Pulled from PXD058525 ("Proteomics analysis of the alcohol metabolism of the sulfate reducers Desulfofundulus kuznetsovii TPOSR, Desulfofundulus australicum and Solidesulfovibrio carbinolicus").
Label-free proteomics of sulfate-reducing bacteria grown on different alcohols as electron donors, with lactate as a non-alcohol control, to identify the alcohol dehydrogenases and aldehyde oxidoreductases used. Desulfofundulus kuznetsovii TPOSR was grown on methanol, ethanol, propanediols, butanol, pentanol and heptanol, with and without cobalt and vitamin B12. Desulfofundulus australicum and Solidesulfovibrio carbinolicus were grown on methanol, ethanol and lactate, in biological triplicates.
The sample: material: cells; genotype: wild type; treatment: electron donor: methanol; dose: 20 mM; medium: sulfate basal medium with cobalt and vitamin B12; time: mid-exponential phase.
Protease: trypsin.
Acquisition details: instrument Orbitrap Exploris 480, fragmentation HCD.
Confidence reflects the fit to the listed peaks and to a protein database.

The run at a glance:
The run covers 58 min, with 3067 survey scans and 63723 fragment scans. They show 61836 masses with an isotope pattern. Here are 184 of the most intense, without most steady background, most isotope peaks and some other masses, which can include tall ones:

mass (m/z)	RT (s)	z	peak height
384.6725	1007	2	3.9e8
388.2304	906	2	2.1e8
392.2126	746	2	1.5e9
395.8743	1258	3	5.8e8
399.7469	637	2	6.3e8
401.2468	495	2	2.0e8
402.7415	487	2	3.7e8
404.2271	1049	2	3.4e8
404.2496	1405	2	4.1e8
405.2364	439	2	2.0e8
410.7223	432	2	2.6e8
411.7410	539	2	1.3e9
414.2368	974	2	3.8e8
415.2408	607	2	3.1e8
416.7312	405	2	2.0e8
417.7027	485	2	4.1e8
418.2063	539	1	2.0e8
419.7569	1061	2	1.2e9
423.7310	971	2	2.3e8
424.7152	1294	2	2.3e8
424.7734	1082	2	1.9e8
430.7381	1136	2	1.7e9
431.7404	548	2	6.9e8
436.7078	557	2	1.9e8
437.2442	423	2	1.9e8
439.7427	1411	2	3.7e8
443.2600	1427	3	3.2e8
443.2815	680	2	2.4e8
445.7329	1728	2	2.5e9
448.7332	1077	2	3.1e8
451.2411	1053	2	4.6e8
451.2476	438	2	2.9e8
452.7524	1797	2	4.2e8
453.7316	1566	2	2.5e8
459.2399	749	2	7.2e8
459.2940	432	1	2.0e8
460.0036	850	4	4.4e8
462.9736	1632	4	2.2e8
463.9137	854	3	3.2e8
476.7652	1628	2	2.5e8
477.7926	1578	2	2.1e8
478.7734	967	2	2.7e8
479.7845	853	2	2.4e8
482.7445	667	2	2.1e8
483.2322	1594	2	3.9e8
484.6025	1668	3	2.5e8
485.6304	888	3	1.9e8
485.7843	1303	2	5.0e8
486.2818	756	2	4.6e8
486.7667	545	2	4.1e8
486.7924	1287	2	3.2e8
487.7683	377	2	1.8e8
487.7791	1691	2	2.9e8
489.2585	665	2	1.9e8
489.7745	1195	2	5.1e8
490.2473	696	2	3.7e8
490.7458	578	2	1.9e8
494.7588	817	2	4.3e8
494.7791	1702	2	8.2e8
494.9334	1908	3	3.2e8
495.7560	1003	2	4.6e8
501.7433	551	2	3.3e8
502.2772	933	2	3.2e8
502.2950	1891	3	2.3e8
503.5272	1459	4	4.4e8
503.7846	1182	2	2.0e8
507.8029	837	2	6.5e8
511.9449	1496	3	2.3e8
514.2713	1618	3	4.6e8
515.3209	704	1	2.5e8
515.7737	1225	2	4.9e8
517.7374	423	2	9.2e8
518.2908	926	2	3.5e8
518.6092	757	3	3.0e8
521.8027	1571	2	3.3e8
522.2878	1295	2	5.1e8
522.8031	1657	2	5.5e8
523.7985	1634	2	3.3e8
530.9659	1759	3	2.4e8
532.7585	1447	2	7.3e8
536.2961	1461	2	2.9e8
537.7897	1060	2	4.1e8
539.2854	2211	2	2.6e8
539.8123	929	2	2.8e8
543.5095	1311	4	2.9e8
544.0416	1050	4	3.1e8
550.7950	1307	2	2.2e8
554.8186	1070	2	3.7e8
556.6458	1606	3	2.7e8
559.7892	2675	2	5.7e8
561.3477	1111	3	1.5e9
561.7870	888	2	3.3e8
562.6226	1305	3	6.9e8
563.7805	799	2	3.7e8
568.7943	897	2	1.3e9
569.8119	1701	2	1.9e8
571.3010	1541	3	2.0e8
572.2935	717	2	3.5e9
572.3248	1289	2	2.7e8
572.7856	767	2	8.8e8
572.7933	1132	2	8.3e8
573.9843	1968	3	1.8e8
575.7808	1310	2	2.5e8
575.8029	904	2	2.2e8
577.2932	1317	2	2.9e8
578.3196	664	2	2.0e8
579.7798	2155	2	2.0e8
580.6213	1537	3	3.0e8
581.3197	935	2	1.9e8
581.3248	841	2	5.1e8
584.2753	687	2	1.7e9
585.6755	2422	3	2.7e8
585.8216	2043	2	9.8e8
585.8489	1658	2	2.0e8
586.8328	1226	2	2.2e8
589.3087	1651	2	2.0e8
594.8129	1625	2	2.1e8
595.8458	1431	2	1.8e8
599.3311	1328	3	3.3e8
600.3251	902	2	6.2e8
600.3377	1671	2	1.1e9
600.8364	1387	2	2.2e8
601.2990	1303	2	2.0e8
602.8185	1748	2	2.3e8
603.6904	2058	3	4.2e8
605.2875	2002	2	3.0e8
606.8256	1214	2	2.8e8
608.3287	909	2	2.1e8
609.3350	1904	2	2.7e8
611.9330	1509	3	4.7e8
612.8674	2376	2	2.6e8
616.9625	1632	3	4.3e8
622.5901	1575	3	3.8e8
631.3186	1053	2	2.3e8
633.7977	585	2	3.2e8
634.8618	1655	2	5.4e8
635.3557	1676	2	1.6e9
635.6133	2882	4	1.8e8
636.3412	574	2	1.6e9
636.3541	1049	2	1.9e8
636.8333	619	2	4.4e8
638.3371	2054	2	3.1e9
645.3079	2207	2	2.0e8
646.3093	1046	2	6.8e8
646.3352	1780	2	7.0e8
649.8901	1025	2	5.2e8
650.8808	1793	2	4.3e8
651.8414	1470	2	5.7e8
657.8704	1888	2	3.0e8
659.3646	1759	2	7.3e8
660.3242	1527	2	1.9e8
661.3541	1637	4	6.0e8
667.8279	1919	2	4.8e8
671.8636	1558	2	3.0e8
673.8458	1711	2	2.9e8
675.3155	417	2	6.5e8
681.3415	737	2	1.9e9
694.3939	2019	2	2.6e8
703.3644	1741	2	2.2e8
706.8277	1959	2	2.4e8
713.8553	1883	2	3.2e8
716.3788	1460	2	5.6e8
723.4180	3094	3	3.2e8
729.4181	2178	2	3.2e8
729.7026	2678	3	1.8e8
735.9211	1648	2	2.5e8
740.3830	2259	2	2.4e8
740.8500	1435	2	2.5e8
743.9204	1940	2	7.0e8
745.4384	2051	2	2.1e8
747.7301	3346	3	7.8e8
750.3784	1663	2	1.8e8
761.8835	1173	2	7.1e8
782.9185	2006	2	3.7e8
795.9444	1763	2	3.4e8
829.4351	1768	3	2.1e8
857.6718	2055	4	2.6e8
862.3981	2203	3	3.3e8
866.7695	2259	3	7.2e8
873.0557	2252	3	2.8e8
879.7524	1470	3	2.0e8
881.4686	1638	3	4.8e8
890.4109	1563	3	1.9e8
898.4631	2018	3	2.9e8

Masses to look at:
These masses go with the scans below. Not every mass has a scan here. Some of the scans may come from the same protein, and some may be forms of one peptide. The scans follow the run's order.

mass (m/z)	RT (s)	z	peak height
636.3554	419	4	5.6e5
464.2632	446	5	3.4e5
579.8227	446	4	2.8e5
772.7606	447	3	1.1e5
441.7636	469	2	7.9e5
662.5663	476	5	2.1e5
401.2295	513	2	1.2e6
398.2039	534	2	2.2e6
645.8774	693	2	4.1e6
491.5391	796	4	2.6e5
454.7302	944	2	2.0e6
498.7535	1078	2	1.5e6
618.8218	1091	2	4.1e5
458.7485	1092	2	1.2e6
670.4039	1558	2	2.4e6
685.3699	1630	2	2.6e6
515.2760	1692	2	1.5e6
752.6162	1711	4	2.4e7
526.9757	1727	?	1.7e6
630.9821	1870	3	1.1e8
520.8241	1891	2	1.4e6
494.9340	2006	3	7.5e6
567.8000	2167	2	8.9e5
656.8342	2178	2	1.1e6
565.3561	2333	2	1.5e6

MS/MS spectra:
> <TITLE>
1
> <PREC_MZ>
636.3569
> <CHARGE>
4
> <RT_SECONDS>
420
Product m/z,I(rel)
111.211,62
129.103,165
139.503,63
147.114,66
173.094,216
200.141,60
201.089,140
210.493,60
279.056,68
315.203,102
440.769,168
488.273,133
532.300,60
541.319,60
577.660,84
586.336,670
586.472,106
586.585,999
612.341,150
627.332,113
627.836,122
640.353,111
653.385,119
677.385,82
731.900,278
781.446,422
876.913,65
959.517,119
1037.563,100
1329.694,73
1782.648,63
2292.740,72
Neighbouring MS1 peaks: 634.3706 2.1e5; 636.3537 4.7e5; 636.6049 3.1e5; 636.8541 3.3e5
Assignment: AEPAKKPETKPEAKPEAKPAEPAK
Reliability: 0.90
Ion assignments: 147.11 -> y1, 315.20 -> y3, 612.34 -> y6, 1037.56 -> y10, 731.90 -> y14^2+, 488.27 -> y14^3+, 959.52 -> y18^2+, 781.45 -> y22^3+, 586.34 -> y22^4+, 201.09 -> b2, 129.10 -> y1-H2O, 200.14 -> y2-H2O, 532.30 -> b10-NH3^2+, 173.09 -> a2, 586.59 -> y22^4+ iso1

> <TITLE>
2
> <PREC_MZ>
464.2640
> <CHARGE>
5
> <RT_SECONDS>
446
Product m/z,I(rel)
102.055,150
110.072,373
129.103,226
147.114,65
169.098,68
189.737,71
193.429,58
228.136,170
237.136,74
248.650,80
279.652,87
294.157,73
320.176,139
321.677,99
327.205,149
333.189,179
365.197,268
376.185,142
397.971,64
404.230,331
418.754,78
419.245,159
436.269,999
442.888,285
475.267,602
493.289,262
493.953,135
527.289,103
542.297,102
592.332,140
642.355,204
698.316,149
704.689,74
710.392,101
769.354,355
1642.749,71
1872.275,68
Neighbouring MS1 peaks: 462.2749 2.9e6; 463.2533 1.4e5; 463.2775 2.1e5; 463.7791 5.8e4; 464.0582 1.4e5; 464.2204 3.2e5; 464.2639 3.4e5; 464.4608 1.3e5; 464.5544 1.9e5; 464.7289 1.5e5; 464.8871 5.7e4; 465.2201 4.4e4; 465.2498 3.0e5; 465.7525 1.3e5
Assignment: KPQSTPAEPAKKPDAKPTEPAK as its M+1 isotope
Reliability: 0.80
Ion assignments: 147.11 -> y1, 642.36 -> y6, 321.68 -> y6^2+, 527.29 -> y10^2+, 493.29 -> y14^3+, 592.33 -> y17^3+, 542.30 -> b5, 320.18 -> b6^2+, 710.39 -> b7, 129.10 -> y1-H2O, 169.10 -> b3-NH3^2+, 102.06 -> Imm-E

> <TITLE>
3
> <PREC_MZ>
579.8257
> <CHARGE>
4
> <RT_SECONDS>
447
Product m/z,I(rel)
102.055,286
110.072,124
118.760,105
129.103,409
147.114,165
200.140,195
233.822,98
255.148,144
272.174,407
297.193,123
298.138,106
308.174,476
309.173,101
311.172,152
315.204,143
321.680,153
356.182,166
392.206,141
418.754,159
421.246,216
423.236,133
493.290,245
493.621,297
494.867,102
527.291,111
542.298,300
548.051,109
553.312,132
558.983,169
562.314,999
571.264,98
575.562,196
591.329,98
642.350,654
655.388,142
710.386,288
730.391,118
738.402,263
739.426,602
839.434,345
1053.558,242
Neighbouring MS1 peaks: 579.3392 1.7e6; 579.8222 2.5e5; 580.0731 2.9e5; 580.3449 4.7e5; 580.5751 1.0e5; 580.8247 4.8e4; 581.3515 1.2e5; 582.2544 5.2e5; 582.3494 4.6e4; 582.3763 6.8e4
Assignment: KPQSTPAEPAKKPDAKPTEPAK
Reliability: 0.90
Ion assignments: 147.11 -> y1, 315.20 -> y3, 642.35 -> y6, 321.68 -> y6^2+, 421.25 -> y8^2+, 1053.56 -> y10, 527.29 -> y10^2+, 591.33 -> y11^2+, 655.39 -> y12^2+, 739.43 -> y14^2+, 493.29 -> y14^3+, 542.30 -> b5, 710.39 -> b7, 839.43 -> b8, 738.40 -> b14^2+, 558.98 -> b16^3+, 129.10 -> y1-H2O, 200.14 -> y2-H2O, 297.19 -> y3-H2O, 423.24 -> b4-H2O, 311.17 -> b6-H2O^2+, 575.56 -> prec-NH3^4+, 102.06 -> Imm-E, 493.62 -> y14^3+ iso1

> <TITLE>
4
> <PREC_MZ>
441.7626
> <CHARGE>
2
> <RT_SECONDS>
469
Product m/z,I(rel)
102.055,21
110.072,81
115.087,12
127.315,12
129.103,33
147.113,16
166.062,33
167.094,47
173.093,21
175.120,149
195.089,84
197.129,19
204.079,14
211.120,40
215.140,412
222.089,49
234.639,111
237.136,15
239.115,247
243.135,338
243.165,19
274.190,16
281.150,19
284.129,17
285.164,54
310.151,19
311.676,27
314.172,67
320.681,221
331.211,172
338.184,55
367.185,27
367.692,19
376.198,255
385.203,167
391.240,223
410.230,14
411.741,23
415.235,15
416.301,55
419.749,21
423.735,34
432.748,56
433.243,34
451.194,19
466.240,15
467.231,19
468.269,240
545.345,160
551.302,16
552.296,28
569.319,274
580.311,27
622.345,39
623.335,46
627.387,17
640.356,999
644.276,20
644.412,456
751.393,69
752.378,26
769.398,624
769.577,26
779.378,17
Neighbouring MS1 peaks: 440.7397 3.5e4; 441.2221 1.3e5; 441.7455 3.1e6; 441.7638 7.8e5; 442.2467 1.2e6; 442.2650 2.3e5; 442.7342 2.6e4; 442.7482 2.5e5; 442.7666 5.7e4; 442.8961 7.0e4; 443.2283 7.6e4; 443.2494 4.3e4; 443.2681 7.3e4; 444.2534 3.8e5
Assignment: THVELKR
Reliability: 0.99
Ion assignments: 175.12 -> y1, 416.30 -> y3, 545.35 -> y4, 644.41 -> y5, 391.24 -> y6^2+, 239.12 -> b2, 338.18 -> b3, 467.23 -> b4, 580.31 -> b5, 627.39 -> y5-NH3, 211.12 -> a2, 102.06 -> Imm-E, 110.07 -> Imm-H
Likely also present: IEATHGVR/2 at m/z 441.75, with 243.14 -> b2, 274.19 -> y2, 314.17 -> b3, 331.21 -> y3, 468.27 -> y4, 569.32 -> y5, 640.36 -> y6, 769.40 -> y7

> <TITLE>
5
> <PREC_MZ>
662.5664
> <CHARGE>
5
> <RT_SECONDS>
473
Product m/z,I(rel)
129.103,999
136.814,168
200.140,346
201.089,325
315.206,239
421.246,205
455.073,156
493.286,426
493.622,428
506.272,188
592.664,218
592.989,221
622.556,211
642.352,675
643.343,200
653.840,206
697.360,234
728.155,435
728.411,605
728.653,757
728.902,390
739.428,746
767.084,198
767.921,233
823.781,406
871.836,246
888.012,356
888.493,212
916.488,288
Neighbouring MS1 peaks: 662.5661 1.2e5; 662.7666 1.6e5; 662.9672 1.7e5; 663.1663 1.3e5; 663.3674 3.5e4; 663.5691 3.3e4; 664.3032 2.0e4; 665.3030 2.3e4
Compared with scan 3, this peptide measures about 992.52 Da heavier. The peaks in common include that scan's y3, y6, y8^2+, y14^2+ and y14^3+.
Assignment: AEAKPAEPAKKPQSTPAEPAKKPDAKPTEPAK
Reliability: 0.60
Ion assignments: 315.21 -> y3, 642.35 -> y6, 421.25 -> y8^2+, 739.43 -> y14^2+, 493.29 -> y14^3+, 622.56 -> y30^5+, 201.09 -> b2, 697.36 -> b7, 767.92 -> b15^2+, 916.49 -> b18^2+, 129.10 -> y1-H2O, 200.14 -> y2-H2O, 493.62 -> y14^3+ iso1

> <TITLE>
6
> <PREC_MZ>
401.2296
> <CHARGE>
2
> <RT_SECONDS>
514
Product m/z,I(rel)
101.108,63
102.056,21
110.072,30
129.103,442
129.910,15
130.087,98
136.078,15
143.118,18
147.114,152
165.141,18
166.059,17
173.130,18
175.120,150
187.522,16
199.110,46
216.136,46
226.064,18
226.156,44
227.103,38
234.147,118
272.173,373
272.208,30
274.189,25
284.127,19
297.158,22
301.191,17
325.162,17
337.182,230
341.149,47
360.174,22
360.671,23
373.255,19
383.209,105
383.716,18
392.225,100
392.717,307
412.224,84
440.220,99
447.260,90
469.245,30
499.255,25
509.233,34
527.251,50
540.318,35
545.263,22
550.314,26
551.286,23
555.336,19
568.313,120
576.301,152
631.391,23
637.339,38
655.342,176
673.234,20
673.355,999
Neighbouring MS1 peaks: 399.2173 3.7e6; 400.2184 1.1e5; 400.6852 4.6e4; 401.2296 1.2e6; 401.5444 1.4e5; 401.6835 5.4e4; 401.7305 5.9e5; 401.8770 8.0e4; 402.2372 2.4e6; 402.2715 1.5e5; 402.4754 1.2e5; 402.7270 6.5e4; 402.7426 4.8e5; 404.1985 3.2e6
Assignment: KPEGGVSK
Reliability: 0.99
Ion assignments: 147.11 -> y1, 234.15 -> y2, 447.26 -> y5, 576.30 -> y6, 673.36 -> y7, 337.18 -> y7^2+, 226.16 -> b2, 412.22 -> b4, 469.25 -> b5, 568.31 -> b6, 655.34 -> b7, 129.10 -> y1-H2O, 130.09 -> y1-NH3, 216.14 -> y2-H2O, 551.29 -> b6-NH3, 637.34 -> b7-H2O, 101.11 -> a1, 540.32 -> a6, 392.23 -> prec-H2O^2+, 392.72 -> prec-NH3^2+, 199.11 -> internal PE-CO, 227.10 -> internal PE, 284.13 -> internal PEG, 341.15 -> internal PEGG, 440.22 -> internal PEGGV, 527.25 -> internal PEGGVS, 102.06 -> Imm-E

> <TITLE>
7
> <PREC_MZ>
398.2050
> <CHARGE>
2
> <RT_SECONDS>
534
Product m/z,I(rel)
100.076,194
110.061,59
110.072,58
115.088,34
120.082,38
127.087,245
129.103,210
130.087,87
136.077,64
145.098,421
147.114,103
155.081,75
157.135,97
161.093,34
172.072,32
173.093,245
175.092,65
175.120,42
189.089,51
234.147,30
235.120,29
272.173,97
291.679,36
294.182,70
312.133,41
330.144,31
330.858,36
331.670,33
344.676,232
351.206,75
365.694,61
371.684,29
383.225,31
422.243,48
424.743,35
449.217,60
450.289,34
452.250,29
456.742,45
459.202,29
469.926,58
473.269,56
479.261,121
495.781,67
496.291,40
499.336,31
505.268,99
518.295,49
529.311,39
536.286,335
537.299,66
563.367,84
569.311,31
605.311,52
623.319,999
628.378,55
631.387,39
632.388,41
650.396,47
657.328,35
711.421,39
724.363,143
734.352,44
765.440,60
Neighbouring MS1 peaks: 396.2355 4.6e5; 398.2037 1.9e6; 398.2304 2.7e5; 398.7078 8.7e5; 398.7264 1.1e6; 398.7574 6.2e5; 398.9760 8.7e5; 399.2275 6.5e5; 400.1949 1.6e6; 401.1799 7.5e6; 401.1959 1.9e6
Assignment: ATSFDVR
Reliability: 0.60
Ion assignments: 175.12 -> y1, 536.29 -> y4, 623.32 -> y5, 724.36 -> y6, 173.09 -> b2, 605.31 -> y5-H2O, 155.08 -> b2-H2O, 145.10 -> a2, 120.08 -> Imm-F

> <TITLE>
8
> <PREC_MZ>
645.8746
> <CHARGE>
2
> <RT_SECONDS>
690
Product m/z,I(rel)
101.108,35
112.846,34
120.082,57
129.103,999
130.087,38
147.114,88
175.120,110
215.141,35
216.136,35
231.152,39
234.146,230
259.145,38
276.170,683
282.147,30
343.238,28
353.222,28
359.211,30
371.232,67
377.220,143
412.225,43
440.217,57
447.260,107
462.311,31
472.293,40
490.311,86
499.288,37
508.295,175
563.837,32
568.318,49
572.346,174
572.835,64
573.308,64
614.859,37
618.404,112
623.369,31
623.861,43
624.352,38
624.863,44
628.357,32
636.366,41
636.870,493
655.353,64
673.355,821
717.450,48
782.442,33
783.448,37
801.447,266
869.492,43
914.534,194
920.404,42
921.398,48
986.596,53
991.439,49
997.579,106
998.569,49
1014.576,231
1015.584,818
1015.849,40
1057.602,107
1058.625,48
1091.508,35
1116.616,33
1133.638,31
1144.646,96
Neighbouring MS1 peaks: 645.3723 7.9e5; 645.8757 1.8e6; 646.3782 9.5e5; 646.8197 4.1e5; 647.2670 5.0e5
Relative to scan 6, the neutral mass is about 489.29 Da heavier. Shared peaks include that scan's y1, y2, y5 and y7. Shifted by that mass: that scan's b6 to 1057.60 (b10 here), b7 to 1144.65 (b11 here).
Assignment: FKTLKPEGGVSK
Reliability: 0.90
Ion assignments: 147.11 -> y1, 234.15 -> y2, 447.26 -> y5, 673.36 -> y7, 801.45 -> y8, 914.53 -> y9, 1015.58 -> y10, 508.30 -> y10^2+, 572.35 -> y11^2+, 276.17 -> b2, 377.22 -> b3, 490.31 -> b4, 618.40 -> b5, 1057.60 -> b10, 1144.65 -> b11, 572.84 -> b11^2+, 129.10 -> y1-H2O, 130.09 -> y1-NH3, 216.14 -> y2-H2O, 655.35 -> y7-H2O, 783.45 -> y8-H2O, 997.58 -> y10-H2O, 998.57 -> y10-NH3, 499.29 -> y10-H2O^2+, 563.84 -> y11-NH3^2+, 259.15 -> b2-NH3, 359.21 -> b3-H2O, 472.29 -> b4-H2O, 462.31 -> a4, 636.87 -> prec-H2O^2+, 215.14 -> internal TL, 343.24 -> internal KTL, 440.22 -> internal PEGGV, 101.11 -> Imm-K, 120.08 -> Imm-F

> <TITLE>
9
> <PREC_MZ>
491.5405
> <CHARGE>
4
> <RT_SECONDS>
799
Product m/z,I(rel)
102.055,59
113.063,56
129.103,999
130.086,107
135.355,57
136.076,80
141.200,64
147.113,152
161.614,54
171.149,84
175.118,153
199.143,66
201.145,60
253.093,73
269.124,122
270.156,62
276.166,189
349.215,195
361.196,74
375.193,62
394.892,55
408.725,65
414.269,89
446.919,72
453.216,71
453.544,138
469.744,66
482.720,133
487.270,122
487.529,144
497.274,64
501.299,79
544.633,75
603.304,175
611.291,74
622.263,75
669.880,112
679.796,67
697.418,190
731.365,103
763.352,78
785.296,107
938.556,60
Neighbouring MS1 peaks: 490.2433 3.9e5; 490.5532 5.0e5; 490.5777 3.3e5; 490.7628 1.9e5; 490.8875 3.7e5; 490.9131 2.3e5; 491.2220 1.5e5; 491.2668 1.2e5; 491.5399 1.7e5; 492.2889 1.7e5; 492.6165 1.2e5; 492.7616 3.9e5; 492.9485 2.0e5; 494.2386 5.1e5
Assignment: KAEPAKPESSLKPVSPGLK
Reliability: 0.90
Ion assignments: 147.11 -> y1, 414.27 -> y4, 501.30 -> y5, 697.42 -> y7, 349.22 -> y7^2+, 669.88 -> y13^2+, 446.92 -> y13^3+, 497.27 -> b5, 469.74 -> b9^2+, 129.10 -> y1-H2O, 130.09 -> y1-NH3, 487.27 -> prec-NH3^4+, 102.06 -> Imm-E

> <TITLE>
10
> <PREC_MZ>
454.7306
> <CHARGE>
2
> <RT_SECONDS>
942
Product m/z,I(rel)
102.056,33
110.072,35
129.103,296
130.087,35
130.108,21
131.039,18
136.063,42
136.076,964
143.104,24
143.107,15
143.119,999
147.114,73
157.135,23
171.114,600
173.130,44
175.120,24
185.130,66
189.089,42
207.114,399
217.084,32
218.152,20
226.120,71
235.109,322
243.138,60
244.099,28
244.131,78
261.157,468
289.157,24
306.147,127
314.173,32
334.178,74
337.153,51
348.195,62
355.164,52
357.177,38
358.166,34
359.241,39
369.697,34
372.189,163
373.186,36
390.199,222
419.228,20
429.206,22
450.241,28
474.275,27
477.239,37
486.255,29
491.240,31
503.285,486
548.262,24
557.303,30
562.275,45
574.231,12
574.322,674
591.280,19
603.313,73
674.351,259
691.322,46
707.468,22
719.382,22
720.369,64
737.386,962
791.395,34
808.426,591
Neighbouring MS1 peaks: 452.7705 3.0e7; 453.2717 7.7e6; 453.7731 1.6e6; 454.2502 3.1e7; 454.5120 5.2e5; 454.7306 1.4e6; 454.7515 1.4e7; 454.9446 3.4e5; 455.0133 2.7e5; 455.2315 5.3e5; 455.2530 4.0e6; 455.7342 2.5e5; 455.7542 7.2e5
Assignment: AYAEDLAR
Reliability: 0.95
Ion assignments: 175.12 -> y1, 359.24 -> y3, 474.28 -> y4, 603.31 -> y5, 674.35 -> y6, 235.11 -> b2, 306.15 -> b3, 207.11 -> a2, 358.17 -> internal EDL, 102.06 -> Imm-E, 136.08 -> Imm-Y

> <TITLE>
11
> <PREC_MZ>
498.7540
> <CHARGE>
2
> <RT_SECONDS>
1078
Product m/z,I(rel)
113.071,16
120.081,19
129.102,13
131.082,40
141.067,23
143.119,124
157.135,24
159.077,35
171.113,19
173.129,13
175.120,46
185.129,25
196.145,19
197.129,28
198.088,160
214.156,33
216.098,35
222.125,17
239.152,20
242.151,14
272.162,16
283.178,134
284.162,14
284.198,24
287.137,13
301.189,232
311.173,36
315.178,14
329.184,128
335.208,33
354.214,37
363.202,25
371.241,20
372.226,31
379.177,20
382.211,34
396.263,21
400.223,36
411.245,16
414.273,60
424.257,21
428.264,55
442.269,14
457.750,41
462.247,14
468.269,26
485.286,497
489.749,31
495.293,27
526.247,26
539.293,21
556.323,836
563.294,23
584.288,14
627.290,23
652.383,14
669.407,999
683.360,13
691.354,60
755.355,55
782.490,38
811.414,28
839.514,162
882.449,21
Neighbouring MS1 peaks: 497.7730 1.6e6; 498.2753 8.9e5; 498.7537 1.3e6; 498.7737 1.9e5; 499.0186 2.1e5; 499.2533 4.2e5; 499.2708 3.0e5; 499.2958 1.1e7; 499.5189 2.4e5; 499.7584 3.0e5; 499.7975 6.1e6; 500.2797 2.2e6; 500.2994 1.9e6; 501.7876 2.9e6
Assignment: QLGATFGM(+15.99)R
Reliability: 0.90
Ion assignments: 175.12 -> y1, 379.18 -> y3, 526.25 -> y4, 627.29 -> y5, 755.36 -> y7, 242.15 -> b2, 315.18 -> y3-CH4SO, 462.25 -> y4-CH4SO, 563.29 -> y5-CH4SO, 691.35 -> y7-CH4SO, 214.16 -> a2, 489.75 -> prec-H2O^2+, 120.08 -> Imm-F
Likely also present: GTGIIAGGPVR/2 at m/z 499.30, with 159.08 -> b2, 216.10 -> b3, 329.18 -> b4, 371.24 -> y3, 428.26 -> y4, 442.27 -> b5, 485.29 -> y5, 556.32 -> y6, 669.41 -> y7, 782.49 -> y8, 839.51 -> y9

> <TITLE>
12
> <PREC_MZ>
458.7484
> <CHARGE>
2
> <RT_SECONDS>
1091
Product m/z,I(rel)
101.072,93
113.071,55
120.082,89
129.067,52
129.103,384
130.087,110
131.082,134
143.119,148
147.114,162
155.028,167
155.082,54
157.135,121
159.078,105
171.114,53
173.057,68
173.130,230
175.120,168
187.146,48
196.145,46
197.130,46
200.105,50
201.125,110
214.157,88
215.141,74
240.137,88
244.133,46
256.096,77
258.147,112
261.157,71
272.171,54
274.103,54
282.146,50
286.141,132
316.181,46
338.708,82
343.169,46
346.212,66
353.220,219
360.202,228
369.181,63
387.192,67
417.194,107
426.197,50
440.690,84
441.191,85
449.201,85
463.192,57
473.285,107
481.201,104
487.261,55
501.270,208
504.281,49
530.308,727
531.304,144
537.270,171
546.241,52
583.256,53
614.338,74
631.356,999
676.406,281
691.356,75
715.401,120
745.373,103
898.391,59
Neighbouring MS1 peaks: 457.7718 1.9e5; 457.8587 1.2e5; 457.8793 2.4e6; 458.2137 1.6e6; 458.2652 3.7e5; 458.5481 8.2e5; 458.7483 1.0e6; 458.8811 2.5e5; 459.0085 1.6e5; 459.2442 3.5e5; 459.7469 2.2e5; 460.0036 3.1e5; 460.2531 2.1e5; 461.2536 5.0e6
Assignment: DGLTGIANR
Reliability: 0.99
Ion assignments: 175.12 -> y1, 360.20 -> y3, 473.29 -> y4, 530.31 -> y5, 631.36 -> y6, 316.18 -> y6^2+, 173.06 -> b2, 286.14 -> b3, 387.19 -> b4, 343.17 -> y3-NH3, 614.34 -> y6-NH3, 369.18 -> b4-H2O, 426.20 -> b5-H2O, 258.15 -> a3

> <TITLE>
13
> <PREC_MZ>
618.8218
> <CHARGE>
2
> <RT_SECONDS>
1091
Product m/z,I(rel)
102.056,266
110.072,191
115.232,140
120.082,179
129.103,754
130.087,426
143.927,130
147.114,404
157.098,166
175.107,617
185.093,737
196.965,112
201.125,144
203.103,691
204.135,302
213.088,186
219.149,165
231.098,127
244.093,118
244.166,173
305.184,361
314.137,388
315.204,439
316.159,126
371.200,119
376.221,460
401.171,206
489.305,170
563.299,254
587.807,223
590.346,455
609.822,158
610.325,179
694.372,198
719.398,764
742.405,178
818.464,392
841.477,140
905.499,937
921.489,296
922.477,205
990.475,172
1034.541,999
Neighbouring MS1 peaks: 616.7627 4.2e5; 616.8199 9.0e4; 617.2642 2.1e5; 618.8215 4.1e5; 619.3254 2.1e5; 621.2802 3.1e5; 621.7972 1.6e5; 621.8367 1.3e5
Assignment: TTESVETIATGK
Reliability: 0.99
Ion assignments: 147.11 -> y1, 204.14 -> y2, 305.18 -> y3, 376.22 -> y4, 489.31 -> y5, 719.40 -> y7, 818.46 -> y8, 905.50 -> y9, 1034.54 -> y10, 203.10 -> b2, 129.10 -> y1-H2O, 130.09 -> y1-NH3, 185.09 -> b2-H2O, 314.14 -> b3-H2O, 401.17 -> b4-H2O, 175.11 -> a2, 609.82 -> prec-H2O^2+, 213.09 -> internal TE-H2O, 231.10 -> internal TE, 102.06 -> Imm-E, 610.33 -> prec-H2O^2+ iso1

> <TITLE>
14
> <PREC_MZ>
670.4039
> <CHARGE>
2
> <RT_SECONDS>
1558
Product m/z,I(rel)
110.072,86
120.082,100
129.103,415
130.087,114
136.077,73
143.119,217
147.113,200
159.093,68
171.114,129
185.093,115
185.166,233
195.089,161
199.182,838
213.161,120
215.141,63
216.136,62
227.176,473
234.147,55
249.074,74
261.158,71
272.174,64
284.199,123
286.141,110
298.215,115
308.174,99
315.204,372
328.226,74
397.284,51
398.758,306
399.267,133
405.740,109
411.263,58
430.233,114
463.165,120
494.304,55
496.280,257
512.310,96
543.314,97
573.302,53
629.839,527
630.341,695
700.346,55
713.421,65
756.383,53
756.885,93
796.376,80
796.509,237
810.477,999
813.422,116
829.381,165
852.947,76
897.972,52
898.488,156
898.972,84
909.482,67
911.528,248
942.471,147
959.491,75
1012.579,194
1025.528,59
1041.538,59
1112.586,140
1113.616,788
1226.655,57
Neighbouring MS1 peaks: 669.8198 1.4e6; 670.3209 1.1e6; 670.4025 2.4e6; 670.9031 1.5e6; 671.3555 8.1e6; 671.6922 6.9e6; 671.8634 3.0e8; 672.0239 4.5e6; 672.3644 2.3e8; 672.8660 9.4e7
Assignment: IITTTPGIIDPAK
Reliability: 0.90
Ion assignments: 147.11 -> y1, 315.20 -> y3, 430.23 -> y4, 543.31 -> y5, 713.42 -> y7, 810.48 -> y8, 405.74 -> y8^2+, 911.53 -> y9, 1012.58 -> y10, 1113.62 -> y11, 227.18 -> b2, 328.23 -> b3, 129.10 -> y1-H2O, 130.09 -> y1-NH3, 411.26 -> b4-H2O, 512.31 -> b5-H2O, 199.18 -> a2, 143.12 -> internal GI-CO, 171.11 -> internal GI, 215.14 -> internal IT, 284.20 -> internal GII, 496.28 -> internal PGIID

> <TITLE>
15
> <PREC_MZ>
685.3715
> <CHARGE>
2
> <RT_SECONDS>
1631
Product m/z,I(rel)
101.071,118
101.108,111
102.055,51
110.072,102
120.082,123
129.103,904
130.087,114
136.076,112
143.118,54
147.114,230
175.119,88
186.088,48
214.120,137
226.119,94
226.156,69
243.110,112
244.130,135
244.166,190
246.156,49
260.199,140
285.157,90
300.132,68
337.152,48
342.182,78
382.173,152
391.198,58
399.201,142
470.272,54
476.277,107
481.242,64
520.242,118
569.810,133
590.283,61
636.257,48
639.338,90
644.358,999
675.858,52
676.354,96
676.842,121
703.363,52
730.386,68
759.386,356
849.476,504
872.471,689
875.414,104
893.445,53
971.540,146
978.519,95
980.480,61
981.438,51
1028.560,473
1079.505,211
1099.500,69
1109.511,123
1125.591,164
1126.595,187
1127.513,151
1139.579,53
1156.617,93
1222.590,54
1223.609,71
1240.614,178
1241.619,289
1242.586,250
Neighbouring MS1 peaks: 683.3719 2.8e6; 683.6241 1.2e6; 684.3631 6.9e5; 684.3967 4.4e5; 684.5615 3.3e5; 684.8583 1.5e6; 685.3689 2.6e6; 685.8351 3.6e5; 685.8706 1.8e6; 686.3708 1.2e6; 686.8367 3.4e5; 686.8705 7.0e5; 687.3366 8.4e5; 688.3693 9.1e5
Assignment: VNQGVIDPMAVAR
Reliability: 0.99
Ion assignments: 175.12 -> y1, 246.16 -> y2, 644.36 -> y6, 759.39 -> y7, 872.47 -> y8, 971.54 -> y9, 1028.56 -> y10, 1156.62 -> y11, 214.12 -> b2, 342.18 -> b3, 399.20 -> b4, 569.81 -> y11-H2O^2+, 382.17 -> b4-NH3, 481.24 -> b5-NH3, 285.16 -> internal QGV, 300.13 -> internal NQG, 101.07 -> Imm-Q
Likely also present: KDFEPLYSELK/2 at m/z 684.86, with 147.11 -> y1, 244.13 -> b2, 260.20 -> y2, 391.20 -> b3, 476.28 -> y4, 520.24 -> b4, 639.34 -> y5, 849.48 -> y7, 893.45 -> b7, 978.52 -> y8, 980.48 -> b8, 1125.59 -> y9, 1240.61 -> y10

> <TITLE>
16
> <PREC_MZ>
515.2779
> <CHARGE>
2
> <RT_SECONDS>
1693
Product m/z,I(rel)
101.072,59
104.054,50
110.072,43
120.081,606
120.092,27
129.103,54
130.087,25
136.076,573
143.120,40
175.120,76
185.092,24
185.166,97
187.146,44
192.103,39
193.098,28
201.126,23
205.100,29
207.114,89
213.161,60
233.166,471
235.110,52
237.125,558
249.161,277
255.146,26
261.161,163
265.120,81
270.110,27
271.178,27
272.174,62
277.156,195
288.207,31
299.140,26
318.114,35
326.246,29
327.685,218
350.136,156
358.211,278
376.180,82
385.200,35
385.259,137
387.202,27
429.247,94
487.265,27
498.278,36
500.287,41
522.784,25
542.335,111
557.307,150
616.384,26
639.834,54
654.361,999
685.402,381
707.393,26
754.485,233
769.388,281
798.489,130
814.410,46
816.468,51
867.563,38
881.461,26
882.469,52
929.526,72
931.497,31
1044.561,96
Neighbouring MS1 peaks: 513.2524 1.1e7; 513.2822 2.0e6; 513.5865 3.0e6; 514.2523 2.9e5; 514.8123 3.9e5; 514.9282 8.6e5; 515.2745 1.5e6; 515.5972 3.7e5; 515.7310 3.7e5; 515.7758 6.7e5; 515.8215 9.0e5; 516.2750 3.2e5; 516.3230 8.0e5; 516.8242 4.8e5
Assignment: FLDPGDLPR
Reliability: 0.99
Ion assignments: 175.12 -> y1, 272.17 -> y2, 385.26 -> y3, 500.29 -> y4, 557.31 -> y5, 654.36 -> y6, 327.69 -> y6^2+, 769.39 -> y7, 385.20 -> y7^2+, 882.47 -> y8, 261.16 -> b2, 255.15 -> y2-NH3, 233.17 -> a2, 270.11 -> internal DPG, 120.08 -> Imm-F
Likely also present: TYYADMLGIPRDK/3 at m/z 514.93, with 265.12 -> b2, 685.40 -> y6, 798.49 -> y7, 929.53 -> y8, 1044.56 -> y9

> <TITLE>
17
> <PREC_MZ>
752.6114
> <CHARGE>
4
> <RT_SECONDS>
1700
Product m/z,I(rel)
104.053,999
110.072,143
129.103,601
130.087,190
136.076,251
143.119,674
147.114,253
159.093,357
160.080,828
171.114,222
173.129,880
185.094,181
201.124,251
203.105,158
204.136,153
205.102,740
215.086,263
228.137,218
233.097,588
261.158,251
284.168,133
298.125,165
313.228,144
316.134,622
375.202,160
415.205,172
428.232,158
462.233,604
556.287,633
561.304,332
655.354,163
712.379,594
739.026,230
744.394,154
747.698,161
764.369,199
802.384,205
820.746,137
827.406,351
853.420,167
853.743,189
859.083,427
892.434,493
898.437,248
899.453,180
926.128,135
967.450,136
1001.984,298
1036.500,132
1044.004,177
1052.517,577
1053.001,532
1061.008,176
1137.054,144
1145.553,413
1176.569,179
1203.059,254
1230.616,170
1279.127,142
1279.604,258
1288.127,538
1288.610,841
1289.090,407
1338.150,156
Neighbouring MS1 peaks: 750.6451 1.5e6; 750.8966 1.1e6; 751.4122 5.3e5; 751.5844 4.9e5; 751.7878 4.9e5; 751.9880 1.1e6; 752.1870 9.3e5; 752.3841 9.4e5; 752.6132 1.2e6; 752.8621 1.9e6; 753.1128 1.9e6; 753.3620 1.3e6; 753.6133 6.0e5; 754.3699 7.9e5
Assignment: unknown

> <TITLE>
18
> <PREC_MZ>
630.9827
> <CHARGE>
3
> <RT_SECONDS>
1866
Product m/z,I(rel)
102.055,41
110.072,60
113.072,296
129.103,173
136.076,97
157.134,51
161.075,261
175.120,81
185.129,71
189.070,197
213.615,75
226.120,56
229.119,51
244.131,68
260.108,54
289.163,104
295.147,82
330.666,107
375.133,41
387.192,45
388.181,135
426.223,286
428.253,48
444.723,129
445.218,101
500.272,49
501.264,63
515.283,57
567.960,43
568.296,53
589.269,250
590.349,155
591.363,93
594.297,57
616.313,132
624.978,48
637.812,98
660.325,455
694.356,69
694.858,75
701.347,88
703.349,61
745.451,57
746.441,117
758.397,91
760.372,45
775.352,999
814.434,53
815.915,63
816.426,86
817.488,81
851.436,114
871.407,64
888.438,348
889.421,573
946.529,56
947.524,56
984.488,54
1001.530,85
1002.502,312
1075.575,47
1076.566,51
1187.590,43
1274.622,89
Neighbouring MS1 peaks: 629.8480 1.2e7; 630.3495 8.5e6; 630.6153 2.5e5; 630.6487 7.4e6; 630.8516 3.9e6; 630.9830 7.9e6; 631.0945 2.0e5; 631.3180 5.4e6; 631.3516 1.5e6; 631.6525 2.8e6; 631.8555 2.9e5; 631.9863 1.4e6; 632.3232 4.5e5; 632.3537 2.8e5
Assignment: unidentified

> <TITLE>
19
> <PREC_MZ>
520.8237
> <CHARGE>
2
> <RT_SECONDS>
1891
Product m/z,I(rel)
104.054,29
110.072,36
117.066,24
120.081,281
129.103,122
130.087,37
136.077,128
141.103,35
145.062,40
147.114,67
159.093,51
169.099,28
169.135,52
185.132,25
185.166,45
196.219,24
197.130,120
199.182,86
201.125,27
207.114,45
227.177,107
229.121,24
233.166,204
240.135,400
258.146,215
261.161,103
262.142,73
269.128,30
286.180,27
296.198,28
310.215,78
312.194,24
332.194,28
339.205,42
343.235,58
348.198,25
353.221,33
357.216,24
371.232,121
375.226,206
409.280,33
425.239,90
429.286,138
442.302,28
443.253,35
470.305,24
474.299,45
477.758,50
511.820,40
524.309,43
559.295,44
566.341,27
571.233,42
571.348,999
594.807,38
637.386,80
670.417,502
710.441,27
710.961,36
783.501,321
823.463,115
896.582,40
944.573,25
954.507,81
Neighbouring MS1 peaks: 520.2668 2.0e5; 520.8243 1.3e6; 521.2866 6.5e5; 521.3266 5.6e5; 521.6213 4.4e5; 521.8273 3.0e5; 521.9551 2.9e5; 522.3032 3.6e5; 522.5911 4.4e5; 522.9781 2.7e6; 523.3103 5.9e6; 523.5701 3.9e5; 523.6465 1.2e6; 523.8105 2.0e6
Assignment: GSLLVPVLDK
Reliability: 0.99
Ion assignments: 147.11 -> y1, 262.14 -> y2, 375.23 -> y3, 474.30 -> y4, 571.35 -> y5, 286.18 -> y5^2+, 670.42 -> y6, 783.50 -> y7, 896.58 -> y8, 145.06 -> b2, 258.15 -> b3, 371.23 -> b4, 470.31 -> b5, 129.10 -> y1-H2O, 130.09 -> y1-NH3, 357.22 -> y3-H2O, 240.14 -> b3-H2O, 353.22 -> b4-H2O, 117.07 -> a2, 343.24 -> a4, 511.82 -> prec-H2O^2+, 169.14 -> internal VP-CO, 197.13 -> internal VP, 199.18 -> internal LL-CO, 201.13 -> internal SL, 227.18 -> internal LL, 229.12 -> internal LD, 296.20 -> internal VPV, 310.22 -> internal LVP

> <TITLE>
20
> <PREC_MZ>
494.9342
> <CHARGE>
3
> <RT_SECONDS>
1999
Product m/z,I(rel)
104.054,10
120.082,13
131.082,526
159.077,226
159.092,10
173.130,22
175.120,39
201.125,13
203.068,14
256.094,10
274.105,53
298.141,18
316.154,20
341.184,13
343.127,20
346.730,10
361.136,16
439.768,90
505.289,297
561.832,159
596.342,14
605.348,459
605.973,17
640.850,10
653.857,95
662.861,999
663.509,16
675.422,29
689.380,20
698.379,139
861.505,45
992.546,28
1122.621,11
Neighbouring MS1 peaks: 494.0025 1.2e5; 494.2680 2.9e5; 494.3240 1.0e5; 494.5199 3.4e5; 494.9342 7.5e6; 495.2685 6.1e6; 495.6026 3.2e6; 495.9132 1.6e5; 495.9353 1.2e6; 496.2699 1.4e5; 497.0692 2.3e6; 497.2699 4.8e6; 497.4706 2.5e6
Assignment: no peptide assigned

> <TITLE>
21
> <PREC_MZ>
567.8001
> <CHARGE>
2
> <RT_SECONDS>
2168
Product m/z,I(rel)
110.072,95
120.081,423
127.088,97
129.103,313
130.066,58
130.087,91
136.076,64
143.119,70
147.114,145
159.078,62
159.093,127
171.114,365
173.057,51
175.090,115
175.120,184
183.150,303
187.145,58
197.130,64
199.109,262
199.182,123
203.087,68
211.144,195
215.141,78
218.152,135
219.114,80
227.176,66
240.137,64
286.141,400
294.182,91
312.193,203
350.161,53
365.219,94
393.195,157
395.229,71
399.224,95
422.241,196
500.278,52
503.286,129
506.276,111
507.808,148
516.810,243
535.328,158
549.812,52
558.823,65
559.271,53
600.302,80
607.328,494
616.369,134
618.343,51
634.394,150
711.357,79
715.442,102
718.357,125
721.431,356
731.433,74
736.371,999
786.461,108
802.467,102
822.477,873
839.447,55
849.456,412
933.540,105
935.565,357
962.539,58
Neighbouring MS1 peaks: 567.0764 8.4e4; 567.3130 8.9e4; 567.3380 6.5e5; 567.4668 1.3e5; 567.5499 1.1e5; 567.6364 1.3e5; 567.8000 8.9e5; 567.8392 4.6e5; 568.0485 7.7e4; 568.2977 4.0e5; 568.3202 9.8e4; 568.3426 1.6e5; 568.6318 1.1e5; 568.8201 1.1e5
Assignment: GDLLETLSMR
Reliability: 0.99
Ion assignments: 175.12 -> y1, 393.20 -> y3, 506.28 -> y4, 607.33 -> y5, 736.37 -> y6, 849.46 -> y7, 962.54 -> y8, 173.06 -> b2, 286.14 -> b3, 399.22 -> b4, 718.36 -> y6-H2O
Likely also present: TPLTSVLGFAK/2 at m/z 567.34, with 147.11 -> y1, 199.11 -> b2, 218.15 -> y2, 312.19 -> b3, 365.22 -> y3, 422.24 -> y4, 500.28 -> b5, 535.33 -> y5, 634.39 -> y6, 721.43 -> y7, 822.48 -> y8, 935.57 -> y9

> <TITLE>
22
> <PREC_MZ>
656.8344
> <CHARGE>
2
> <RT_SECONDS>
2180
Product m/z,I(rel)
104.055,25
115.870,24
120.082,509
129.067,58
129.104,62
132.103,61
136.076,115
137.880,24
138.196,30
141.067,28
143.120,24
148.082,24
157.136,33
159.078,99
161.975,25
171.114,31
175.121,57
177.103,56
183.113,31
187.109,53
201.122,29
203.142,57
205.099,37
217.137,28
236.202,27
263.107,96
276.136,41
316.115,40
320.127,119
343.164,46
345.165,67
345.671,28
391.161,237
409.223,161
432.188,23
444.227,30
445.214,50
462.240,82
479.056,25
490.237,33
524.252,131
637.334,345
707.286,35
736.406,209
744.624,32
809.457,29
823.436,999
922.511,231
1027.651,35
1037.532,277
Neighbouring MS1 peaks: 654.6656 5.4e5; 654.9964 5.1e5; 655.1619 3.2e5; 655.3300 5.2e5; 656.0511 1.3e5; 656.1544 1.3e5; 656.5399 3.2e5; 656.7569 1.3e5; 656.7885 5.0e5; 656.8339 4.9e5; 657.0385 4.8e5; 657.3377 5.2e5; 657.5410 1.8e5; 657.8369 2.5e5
Assignment: AGFDVSVLDYAR
Reliability: 0.99
Ion assignments: 175.12 -> y1, 409.22 -> y3, 524.25 -> y4, 637.33 -> y5, 736.41 -> y6, 823.44 -> y7, 922.51 -> y8, 1037.53 -> y9, 129.07 -> b2, 276.14 -> b3, 391.16 -> b4, 490.24 -> b5, 462.24 -> a5, 177.10 -> internal GF-CO, 187.11 -> internal VS, 205.10 -> internal GF, 263.11 -> internal FD, 320.13 -> internal GFD, 120.08 -> Imm-F, 136.08 -> Imm-Y

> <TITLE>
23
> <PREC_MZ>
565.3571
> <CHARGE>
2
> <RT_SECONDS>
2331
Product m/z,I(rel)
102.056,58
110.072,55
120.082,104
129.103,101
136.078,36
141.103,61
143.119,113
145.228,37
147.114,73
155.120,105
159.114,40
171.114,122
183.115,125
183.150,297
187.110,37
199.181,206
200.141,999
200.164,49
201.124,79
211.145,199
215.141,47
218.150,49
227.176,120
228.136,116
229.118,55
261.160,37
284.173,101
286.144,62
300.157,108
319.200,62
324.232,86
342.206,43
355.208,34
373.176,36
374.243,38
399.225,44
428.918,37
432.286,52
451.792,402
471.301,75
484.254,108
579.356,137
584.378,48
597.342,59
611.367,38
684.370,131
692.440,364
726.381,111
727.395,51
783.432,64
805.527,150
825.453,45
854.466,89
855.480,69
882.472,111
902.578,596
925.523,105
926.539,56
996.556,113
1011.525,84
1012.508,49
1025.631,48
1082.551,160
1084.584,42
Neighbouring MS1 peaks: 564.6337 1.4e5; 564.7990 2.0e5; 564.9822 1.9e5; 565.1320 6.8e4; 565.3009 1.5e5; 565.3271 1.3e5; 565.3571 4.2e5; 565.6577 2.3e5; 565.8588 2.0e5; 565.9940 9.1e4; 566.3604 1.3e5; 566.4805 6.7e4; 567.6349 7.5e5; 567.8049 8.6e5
Assignment: NIPIIFLTAK
Reliability: 0.99
Ion assignments: 147.11 -> y1, 218.15 -> y2, 319.20 -> y3, 432.29 -> y4, 579.36 -> y5, 692.44 -> y6, 805.53 -> y7, 902.58 -> y8, 451.79 -> y8^2+, 228.14 -> b2, 129.10 -> y1-H2O, 201.12 -> y2-NH3, 200.14 -> a2, 183.15 -> internal IP-CO, 199.18 -> internal II-CO, 211.15 -> internal IP, 215.14 -> internal LT, 227.18 -> internal II, 261.16 -> internal IF, 324.23 -> internal IPI, 471.30 -> internal PIIF, 120.08 -> Imm-F
Likely also present: LGLEVVAEGVELAEHK/3 at m/z 564.98, with 171.11 -> b2, 284.17 -> y2, 484.25 -> y4, 597.34 -> y5, 726.38 -> y6, 825.45 -> y7, 882.47 -> y8, 1082.55 -> y10

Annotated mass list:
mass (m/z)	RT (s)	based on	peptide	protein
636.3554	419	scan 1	AEPAKKPETKPEAKPEAKPAEPAK	Colicin V production protein (A0A4P6HNX8)
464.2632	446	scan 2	KPQSTPAEPAKKPDAKPTEPAK as its M+1 isotope (uncertain)	Colicin V production protein (A0A4P6HNX8), if the peptide is right
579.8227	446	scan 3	KPQSTPAEPAKKPDAKPTEPAK	Colicin V production protein (A0A4P6HNX8)
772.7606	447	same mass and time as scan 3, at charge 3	KPQSTPAEPAKKPDAKPTEPAK	Colicin V production protein (A0A4P6HNX8)
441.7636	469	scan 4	THVELKR	diguanylate cyclase (A0A4P6HKB4)
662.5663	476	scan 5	AEAKPAEPAKKPQSTPAEPAKKPDAKPTEPAK (uncertain)	Colicin V production protein (A0A4P6HNX8), if the peptide is right
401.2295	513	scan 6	KPEGGVSK	DUF3859 domain-containing protein (A0A4P6HPT6)
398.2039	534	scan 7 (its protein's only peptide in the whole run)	ATSFDVR (uncertain)	NitT/TauT family transport system ATP-binding protein (A0A1M4Z7V8), if the peptide is right (rests on one peptide)
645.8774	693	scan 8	FKTLKPEGGVSK	DUF3859 domain-containing protein (A0A4P6HPT6)
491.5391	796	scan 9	KAEPAKPESSLKPVSPGLK	Colicin V production protein (A0A4P6HNX8)
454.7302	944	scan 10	AYAEDLAR	Methyltransferase type 11 (A0A4P6HFY9)
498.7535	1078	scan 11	QLGATFGM(+15.99)R	DUF3859 domain-containing protein (A0A4P6HPT6)
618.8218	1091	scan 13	TTESVETIATGK	DUF3859 domain-containing protein (A0A4P6HPT6)
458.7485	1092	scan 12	DGLTGIANR	diguanylate cyclase (A0A4P6HKB4)
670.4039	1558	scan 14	IITTTPGIIDPAK	DUF3859 domain-containing protein (A0A4P6HPT6)
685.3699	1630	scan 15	VNQGVIDPMAVAR	Methyltransferase type 11 (A0A4P6HFY9)
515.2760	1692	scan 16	FLDPGDLPR	Methyltransferase type 11 (A0A4P6HFY9)
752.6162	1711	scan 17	not assigned	-
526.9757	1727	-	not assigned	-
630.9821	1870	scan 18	not assigned	-
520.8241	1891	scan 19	GSLLVPVLDK	Colicin V production protein (A0A4P6HNX8)
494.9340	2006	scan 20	not assigned	-
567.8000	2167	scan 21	GDLLETLSMR	diguanylate cyclase (A0A4P6HKB4)
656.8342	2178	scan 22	AGFDVSVLDYAR	Methyltransferase type 11 (A0A4P6HFY9)
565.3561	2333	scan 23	NIPIIFLTAK	diguanylate cyclase (A0A4P6HKB4)

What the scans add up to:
- Scans 1, 3, 9 and 19: 4 peptides of Colicin V production protein (C3Y92_17620, A0A4P6HNX8, Solidesulfovibrio carbinolicus). These scans cover residues 136-145, 212-235 and 265-305 of its 367 residues. Scans 2 and 5 may belong here too.
- Scans 4, 12, 21 and 23: 4 peptides of diguanylate cyclase (C3Y92_06670, A0A4P6HKB4, Solidesulfovibrio carbinolicus). These scans cover residues 80-89, 122-128 and 130-148 of its 305 residues.
- Scans 6, 8, 11, 13 and 14: 5 peptides of DUF3859 domain-containing protein (C3Y92_19570, A0A4P6HPT6, Solidesulfovibrio carbinolicus). These scans cover residues 62-82, 85-97 and 103-114 of its 156 residues.
- Scans 10, 15, 16 and 22: 4 peptides of Methyltransferase type 11 (C3Y92_01745, A0A4P6HFY9, Solidesulfovibrio carbinolicus). These scans cover residues 36-56, 196-204 and 217-228 of its 292 residues.